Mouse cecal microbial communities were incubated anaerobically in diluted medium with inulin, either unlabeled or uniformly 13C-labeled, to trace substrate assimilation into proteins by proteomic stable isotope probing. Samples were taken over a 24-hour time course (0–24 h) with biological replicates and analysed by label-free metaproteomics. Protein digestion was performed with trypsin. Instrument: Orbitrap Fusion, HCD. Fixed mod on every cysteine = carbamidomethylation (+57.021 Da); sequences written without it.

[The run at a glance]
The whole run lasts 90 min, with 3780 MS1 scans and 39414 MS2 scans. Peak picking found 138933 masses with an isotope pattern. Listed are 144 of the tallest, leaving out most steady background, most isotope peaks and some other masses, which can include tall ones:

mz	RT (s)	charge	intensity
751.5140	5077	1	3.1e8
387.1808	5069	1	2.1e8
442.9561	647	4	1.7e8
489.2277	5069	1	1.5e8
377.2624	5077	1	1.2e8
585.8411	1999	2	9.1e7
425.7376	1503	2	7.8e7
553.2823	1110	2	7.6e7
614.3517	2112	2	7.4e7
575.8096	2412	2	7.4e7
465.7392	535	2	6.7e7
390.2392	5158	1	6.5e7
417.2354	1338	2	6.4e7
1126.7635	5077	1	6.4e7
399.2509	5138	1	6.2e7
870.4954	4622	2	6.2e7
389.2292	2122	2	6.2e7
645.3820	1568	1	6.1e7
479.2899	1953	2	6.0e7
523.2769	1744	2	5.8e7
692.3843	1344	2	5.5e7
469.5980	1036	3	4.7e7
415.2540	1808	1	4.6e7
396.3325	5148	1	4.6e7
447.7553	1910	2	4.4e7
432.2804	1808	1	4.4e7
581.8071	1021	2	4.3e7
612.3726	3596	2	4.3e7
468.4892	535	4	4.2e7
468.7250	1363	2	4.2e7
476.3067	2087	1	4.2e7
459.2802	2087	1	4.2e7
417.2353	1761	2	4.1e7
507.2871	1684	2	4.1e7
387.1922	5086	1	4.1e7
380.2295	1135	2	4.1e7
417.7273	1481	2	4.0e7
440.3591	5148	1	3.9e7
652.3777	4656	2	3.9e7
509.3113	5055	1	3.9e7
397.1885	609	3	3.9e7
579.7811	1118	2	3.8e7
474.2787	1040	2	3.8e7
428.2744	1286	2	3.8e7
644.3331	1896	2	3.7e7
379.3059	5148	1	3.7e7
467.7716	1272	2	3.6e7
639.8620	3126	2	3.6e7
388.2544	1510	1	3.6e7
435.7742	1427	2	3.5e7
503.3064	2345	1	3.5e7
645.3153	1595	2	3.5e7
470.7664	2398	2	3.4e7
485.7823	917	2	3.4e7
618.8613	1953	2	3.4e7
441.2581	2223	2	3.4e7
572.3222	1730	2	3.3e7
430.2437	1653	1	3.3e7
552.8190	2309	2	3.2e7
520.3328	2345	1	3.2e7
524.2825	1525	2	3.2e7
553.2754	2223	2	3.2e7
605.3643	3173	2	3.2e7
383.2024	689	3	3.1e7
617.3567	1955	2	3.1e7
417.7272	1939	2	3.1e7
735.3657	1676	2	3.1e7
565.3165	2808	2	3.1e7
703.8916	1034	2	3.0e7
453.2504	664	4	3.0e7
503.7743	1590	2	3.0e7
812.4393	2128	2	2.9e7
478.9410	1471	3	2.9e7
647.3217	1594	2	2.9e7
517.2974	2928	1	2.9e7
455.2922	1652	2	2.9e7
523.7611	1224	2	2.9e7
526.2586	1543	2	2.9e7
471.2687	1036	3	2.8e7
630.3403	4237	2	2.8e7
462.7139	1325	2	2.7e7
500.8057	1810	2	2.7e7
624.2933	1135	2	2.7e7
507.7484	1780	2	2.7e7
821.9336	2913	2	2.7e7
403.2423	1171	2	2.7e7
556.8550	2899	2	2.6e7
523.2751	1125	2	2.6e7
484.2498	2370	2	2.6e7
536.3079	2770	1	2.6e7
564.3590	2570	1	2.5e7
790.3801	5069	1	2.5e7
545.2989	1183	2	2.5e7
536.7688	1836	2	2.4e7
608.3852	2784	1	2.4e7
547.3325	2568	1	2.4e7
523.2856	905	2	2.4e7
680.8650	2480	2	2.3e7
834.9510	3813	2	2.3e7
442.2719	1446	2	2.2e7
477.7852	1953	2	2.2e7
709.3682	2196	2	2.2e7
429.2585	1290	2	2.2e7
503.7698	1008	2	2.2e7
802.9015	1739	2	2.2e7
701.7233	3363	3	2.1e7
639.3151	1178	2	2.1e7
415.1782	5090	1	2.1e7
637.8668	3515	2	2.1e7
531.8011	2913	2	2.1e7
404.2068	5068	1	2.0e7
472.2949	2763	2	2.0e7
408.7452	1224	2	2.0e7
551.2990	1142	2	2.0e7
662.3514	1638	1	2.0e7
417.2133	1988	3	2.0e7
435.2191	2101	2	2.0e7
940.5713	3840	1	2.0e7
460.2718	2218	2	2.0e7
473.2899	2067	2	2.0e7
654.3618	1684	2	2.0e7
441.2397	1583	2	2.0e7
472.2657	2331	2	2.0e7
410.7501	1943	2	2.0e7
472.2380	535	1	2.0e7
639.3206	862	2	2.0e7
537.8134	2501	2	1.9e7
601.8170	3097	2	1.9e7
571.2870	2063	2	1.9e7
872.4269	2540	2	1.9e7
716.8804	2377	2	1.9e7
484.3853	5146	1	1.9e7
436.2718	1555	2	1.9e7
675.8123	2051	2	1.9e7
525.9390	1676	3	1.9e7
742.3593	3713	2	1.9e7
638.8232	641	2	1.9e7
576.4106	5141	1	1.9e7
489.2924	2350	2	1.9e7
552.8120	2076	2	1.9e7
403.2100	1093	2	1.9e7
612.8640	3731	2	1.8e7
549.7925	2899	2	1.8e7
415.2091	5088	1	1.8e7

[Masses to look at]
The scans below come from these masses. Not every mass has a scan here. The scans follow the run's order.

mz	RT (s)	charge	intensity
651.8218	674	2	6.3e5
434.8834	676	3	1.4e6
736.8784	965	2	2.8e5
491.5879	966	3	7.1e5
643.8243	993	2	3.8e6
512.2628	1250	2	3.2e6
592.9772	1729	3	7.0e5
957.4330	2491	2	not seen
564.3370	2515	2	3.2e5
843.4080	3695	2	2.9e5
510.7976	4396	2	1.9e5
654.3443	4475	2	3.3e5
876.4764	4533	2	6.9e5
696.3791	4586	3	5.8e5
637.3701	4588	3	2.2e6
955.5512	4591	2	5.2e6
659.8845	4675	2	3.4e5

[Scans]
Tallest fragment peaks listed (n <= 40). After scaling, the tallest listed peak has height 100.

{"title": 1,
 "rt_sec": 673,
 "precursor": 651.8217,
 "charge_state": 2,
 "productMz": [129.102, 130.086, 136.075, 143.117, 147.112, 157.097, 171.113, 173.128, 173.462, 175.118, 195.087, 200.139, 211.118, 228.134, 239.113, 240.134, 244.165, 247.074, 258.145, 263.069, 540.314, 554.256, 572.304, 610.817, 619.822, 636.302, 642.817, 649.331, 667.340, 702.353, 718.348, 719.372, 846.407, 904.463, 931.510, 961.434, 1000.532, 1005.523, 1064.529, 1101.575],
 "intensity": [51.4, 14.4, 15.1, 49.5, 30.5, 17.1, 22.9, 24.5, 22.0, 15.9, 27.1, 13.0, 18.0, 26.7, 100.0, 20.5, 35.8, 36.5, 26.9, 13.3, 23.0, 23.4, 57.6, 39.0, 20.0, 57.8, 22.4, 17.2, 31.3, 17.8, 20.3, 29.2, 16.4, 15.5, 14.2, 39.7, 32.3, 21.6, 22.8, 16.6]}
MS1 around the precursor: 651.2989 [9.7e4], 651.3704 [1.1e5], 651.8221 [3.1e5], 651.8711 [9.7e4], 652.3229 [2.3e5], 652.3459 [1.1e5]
Call: HTSVEIPASSM(ox)K (good, 90%)
Peak labels:
129.102,y1-H2O+
130.086,y1-NH3+
147.112,y1+
211.118,a2+
239.113,b2+
554.256,b5+
572.304,y6-CH4SO+
619.822,p-CH4SO++
636.302,y6+
642.817,p-H2O++
649.331,b6-H2O+
667.340,b6+
1000.532,y10-CH4SO+
1064.529,y10+
1101.575,y11-CH4SO+

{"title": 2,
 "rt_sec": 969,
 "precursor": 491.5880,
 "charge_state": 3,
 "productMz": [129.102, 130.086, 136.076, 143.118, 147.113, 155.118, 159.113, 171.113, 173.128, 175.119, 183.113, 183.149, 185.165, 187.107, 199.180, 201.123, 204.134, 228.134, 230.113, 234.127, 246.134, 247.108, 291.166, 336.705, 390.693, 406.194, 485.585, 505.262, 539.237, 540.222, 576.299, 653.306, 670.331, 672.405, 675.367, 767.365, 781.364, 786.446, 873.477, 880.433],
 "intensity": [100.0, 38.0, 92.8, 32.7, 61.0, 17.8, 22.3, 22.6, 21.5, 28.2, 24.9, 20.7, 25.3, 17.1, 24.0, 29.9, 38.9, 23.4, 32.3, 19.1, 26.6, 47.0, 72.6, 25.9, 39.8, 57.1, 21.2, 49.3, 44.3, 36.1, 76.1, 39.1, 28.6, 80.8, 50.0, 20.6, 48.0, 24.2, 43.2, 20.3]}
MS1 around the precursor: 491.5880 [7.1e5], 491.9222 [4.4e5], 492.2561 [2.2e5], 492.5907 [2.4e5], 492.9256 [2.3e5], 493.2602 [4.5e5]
Call: QYQHIQVAVDGSK (firm, 99%)
Peak labels:
129.102,y1-H2O+
130.086,y1-NH3+
136.076,immonium Y
143.118,internal VA-CO
147.113,y1+
171.113,internal VA
228.134,internal QV
291.166,y3+
390.693,b6-H2O++
406.194,y4+
485.585,p-H2O+++
505.262,y5+
539.237,b4-H2O+
540.222,b4-NH3+
576.299,y6+
653.306,b5-NH3+
670.331,b5+
675.367,y7+
781.364,b6-NH3+
880.433,b7-NH3+

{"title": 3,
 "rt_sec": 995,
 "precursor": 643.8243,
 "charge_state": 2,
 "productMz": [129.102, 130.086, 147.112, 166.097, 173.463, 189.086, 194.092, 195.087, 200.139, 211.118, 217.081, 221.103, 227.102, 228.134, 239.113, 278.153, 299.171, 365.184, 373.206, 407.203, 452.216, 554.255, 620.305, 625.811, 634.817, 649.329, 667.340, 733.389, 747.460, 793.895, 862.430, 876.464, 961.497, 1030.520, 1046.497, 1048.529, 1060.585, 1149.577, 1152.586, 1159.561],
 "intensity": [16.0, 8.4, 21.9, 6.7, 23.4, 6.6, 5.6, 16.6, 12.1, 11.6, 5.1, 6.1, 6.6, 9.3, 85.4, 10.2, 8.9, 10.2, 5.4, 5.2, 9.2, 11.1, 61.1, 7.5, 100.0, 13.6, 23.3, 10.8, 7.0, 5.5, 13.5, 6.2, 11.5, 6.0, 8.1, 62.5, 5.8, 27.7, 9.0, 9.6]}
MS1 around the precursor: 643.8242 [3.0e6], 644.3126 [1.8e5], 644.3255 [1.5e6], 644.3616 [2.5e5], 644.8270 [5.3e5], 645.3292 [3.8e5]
Against scan 1, the neutral mass is about 15.99 Da lighter. Recurring here: that scan's b2+, b5+, b6+ and y1+. Shifted by that mass: that scan's y6+ to 620.305, y10+ to 1048.529.
Call: HTSVEIPASSMK (firm, 99%)
Peak labels:
129.102,y1-H2O+
130.086,y1-NH3+
147.112,y1+
189.086,internal TS
211.118,a2+
221.103,b2-H2O+
239.113,b2+
278.153,y2+
365.184,y3+
407.203,b4-H2O+
452.216,y4+
554.255,b5+
620.305,y6+
634.817,p-H2O++
649.329,b6-H2O+
667.340,b6+
733.389,y7+
862.430,y8+
961.497,y9+
1030.520,y10-H2O+
1048.529,y10+
1149.577,y11+

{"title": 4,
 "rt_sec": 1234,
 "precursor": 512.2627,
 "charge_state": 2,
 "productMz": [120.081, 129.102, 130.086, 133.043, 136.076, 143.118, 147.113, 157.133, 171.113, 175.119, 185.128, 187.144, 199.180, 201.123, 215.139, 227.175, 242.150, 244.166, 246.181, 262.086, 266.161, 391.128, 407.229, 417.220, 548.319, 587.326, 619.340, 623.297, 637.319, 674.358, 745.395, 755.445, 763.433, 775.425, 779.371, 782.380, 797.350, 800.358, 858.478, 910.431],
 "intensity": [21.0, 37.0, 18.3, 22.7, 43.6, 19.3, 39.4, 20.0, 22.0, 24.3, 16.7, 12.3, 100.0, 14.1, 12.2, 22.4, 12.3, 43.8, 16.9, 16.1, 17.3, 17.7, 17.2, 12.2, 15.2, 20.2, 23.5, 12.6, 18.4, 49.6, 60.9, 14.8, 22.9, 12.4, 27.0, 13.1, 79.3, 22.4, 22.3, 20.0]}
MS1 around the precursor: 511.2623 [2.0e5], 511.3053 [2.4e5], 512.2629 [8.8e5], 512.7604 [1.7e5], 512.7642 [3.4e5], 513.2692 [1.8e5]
Call: LLCTEYPK (firm, 99%)
Peak labels:
129.102,y1-H2O+
130.086,y1-NH3+
133.043,immonium C(cam)
136.076,immonium Y
147.113,y1+
199.180,a2+
227.175,b2+
244.166,y2+
391.128,internal CTE
407.229,y3+
637.319,y5+
797.350,y6+
910.431,y7+

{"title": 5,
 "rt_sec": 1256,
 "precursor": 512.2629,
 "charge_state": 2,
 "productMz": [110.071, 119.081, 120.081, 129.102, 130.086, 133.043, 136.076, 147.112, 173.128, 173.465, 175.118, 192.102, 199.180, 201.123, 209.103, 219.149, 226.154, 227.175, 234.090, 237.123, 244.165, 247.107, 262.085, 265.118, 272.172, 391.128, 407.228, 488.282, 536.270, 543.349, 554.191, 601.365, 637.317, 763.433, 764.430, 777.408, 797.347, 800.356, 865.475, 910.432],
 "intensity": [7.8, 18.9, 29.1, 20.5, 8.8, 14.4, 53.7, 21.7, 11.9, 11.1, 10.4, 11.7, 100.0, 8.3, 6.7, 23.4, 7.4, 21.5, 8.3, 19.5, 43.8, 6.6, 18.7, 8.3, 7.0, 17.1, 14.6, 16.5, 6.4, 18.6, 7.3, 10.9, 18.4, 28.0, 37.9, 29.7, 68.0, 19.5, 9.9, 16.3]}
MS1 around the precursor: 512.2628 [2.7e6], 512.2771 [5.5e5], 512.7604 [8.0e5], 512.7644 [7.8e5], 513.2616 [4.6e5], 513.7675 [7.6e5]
Same precursor as scan 4 and at about the same time. Shared peaks include that scan's b2+, y1+, y2+, y3+, y5+, y6+ and y7+.
Call: LLCTEYPK (firm, 99%)
Peak labels:
129.102,y1-H2O+
130.086,y1-NH3+
133.043,immonium C(cam)
136.076,immonium Y
147.112,y1+
199.180,a2+
226.154,y2-H2O+
227.175,b2+
234.090,internal CT-CO
244.165,y2+
262.085,internal CT
391.128,internal CTE
407.228,y3+
536.270,y4+
554.191,internal CTEY
637.317,y5+
797.347,y6+
910.432,y7+

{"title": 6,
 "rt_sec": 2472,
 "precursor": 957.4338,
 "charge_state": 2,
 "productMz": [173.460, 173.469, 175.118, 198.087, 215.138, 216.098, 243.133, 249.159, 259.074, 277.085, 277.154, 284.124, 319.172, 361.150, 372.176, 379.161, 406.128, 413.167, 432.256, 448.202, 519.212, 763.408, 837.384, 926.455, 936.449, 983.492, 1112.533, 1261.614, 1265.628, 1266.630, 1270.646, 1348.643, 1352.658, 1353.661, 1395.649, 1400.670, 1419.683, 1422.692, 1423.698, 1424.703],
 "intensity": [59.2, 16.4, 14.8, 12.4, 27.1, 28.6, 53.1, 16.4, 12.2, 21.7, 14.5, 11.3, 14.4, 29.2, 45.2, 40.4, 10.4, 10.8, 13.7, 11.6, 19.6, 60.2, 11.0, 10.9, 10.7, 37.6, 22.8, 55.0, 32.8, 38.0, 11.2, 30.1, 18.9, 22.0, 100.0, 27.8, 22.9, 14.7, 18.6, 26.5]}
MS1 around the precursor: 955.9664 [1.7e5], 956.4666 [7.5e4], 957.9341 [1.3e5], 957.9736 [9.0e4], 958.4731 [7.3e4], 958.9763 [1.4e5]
Call: LEEM(ox)PGEEGYPAYLGSR (firm, 99%)
Peak labels:
175.118,y1+
215.138,a2+
243.133,b2+
284.124,internal PGE
319.172,y3+
372.176,b3+
406.128,internal EEM(ox)
413.167,internal PGEE
432.256,y4+
519.212,b4+
763.408,y7+
983.492,y9+
1112.533,y10+
1395.649,y13+

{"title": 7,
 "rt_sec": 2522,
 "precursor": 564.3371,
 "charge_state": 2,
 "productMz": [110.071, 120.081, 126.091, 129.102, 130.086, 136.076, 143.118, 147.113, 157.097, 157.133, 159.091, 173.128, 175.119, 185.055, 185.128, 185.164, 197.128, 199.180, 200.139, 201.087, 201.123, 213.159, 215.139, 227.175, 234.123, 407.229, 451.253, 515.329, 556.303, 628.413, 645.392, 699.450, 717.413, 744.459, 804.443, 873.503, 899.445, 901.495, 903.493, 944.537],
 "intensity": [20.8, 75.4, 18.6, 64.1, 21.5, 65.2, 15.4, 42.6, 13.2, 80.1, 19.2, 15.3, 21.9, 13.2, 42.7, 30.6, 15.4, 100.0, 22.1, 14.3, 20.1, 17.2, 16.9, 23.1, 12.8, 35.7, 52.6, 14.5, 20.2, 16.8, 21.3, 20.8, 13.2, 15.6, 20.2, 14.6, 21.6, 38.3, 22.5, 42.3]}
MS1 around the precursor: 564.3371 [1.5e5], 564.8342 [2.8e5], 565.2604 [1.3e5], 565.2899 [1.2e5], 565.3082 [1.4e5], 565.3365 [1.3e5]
Call: LIPSTLELGGK (tentative, 45%); else IIPSTLELGGK (tentative, 45%)
The I/L forms fit the peaks equally well.
Peak labels under the best match:
129.102,y1-H2O+
130.086,y1-NH3+
147.113,y1+
199.180,a2+
227.175,b2+
451.253,y9++
717.413,y7+
804.443,y8+
901.495,y9+

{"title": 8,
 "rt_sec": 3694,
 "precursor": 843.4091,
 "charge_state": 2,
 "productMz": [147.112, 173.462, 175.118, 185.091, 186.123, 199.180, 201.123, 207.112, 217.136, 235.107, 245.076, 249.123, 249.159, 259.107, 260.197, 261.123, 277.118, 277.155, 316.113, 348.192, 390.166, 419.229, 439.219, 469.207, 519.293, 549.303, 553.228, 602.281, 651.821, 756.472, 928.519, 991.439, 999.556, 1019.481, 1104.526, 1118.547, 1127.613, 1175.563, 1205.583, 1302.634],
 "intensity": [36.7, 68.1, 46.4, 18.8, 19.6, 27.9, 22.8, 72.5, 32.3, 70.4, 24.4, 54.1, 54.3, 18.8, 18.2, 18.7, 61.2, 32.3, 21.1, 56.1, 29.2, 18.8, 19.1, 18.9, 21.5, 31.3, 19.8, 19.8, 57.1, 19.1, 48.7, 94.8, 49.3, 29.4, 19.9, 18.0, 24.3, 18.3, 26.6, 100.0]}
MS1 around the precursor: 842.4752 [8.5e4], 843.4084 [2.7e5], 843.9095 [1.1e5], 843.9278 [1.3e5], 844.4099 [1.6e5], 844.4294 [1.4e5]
Call: AYLYAIPYEYYEK (firm, 99%)
Peak labels:
147.112,y1+
207.112,a2+
235.107,b2+
348.192,b3+
390.166,internal PYE
439.219,y3+
553.228,internal PYEY
602.281,y4+
991.439,y7+
1104.526,y8+
1175.563,y9+
Probably co-isolated: MLDEAQAGDNIGALLR/2 at m/z 843.93, with y1+ 175.118, y7+ 756.472, y9+ 928.519, y10+ 999.556, y11+ 1127.613

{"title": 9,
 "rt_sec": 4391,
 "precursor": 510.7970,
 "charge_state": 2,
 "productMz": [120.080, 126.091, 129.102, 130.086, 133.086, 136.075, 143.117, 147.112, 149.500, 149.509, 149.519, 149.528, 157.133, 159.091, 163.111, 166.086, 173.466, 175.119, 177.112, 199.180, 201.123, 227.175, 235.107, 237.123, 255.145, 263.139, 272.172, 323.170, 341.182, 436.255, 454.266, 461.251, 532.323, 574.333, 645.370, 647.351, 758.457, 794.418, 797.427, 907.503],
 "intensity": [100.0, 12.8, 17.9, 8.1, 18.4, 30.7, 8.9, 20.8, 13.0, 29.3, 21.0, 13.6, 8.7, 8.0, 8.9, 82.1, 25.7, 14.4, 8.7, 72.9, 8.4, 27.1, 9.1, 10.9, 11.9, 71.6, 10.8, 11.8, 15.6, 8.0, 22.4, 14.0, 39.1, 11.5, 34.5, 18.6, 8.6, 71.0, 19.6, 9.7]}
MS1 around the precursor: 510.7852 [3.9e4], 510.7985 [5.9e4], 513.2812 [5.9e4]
Call: ILFDFLPR (firm, 99%)
Peak labels:
120.080,immonium F
175.119,y1+
199.180,a2+
227.175,b2+
255.145,y2-NH3+
272.172,y2+
532.323,y4+
647.351,y5+
794.418,y6+
907.503,y7+

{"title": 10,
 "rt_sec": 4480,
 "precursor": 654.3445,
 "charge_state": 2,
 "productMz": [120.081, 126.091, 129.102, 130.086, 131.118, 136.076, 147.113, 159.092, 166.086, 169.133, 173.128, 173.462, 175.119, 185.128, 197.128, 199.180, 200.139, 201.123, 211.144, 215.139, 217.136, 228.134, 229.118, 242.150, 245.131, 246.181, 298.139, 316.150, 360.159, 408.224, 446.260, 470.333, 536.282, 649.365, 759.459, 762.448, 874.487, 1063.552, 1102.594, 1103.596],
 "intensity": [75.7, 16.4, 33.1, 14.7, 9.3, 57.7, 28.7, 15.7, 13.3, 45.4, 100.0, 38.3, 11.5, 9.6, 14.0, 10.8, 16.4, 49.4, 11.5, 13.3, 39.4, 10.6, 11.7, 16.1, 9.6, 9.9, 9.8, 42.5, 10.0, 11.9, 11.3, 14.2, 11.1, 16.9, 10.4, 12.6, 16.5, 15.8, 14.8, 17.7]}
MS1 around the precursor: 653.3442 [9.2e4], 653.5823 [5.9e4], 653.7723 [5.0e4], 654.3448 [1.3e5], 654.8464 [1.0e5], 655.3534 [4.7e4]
Call: IMDWLIQNFK (firm, 99%)
Peak labels:
120.081,immonium F
129.102,y1-H2O+
130.086,y1-NH3+
147.113,y1+
159.092,immonium W
217.136,a2+
245.131,b2+
360.159,b3+
408.224,y3+
536.282,y4+
649.365,y5+
762.448,y6+
1063.552,y8+

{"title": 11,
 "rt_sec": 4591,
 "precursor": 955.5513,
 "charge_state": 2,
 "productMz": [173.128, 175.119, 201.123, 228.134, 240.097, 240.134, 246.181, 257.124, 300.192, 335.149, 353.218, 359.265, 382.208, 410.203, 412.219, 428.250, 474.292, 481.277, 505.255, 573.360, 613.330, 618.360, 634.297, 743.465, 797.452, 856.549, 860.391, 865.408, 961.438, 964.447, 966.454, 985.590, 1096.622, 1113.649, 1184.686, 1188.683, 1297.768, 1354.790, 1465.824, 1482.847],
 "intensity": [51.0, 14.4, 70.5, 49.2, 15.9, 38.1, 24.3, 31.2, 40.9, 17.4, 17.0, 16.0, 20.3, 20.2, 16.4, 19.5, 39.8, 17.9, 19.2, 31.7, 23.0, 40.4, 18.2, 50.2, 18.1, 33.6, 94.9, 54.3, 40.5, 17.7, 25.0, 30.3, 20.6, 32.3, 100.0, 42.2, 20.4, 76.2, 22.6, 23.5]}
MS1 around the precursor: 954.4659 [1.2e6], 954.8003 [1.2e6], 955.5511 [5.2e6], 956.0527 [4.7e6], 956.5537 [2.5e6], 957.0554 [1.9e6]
Call: SLVQQGIAQELGIVDIVK (firm, 99%)
Peak labels:
173.128,a2+
201.123,b2+
228.134,internal VQ
246.181,y2+
257.124,internal QQ
300.192,b3+
359.265,y3+
428.250,b4+
474.292,y4+
573.360,y5+
613.330,b6+
743.465,y7+
797.452,b8+
856.549,y8+
985.590,y9+
1096.622,y10-NH3+
1113.649,y10+
1184.686,y11+
1297.768,y12+
1354.790,y13+
1465.824,y14-NH3+
1482.847,y14+

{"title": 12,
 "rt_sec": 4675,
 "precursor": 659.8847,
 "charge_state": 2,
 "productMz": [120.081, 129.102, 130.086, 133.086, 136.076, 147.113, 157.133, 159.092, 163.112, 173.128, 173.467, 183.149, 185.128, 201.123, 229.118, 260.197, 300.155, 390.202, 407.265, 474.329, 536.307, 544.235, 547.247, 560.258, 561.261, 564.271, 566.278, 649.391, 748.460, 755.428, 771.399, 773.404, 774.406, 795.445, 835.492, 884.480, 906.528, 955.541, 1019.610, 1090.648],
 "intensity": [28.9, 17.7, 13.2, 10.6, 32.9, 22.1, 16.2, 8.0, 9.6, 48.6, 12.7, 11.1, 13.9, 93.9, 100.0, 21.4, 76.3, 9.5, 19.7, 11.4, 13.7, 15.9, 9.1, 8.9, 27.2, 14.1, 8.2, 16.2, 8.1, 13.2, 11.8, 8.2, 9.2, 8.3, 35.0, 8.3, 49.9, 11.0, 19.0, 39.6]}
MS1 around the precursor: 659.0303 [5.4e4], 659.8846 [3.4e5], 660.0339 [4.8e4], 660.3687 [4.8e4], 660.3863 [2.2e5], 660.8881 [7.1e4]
Call: VEALASILDFLK (firm, 99%)
Peak labels:
120.081,immonium F
129.102,y1-H2O+
130.086,y1-NH3+
147.113,y1+
157.133,internal AL-CO
185.128,internal AL
201.123,a2+
229.118,b2+
260.197,y2+
300.155,b3+
407.265,y3+
748.460,y6+
835.492,y7+
906.528,y8+
1019.610,y9+
1090.648,y10+

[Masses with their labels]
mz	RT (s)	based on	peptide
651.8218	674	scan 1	HTSVEIPASSM(ox)K
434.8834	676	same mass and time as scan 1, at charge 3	HTSVEIPASSM(ox)K
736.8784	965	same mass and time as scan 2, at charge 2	QYQHIQVAVDGSK
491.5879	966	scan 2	QYQHIQVAVDGSK
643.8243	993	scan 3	HTSVEIPASSMK
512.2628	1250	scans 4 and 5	LLCTEYPK
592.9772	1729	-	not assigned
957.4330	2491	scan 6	LEEM(ox)PGEEGYPAYLGSR
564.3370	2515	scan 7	LIPSTLELGGK (I or L uncertain)
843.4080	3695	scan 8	AYLYAIPYEYYEK
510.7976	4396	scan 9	ILFDFLPR
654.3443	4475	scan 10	IMDWLIQNFK
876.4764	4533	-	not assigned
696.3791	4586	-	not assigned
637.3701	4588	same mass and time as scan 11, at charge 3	SLVQQGIAQELGIVDIVK
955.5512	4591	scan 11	SLVQQGIAQELGIVDIVK
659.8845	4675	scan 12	VEALASILDFLK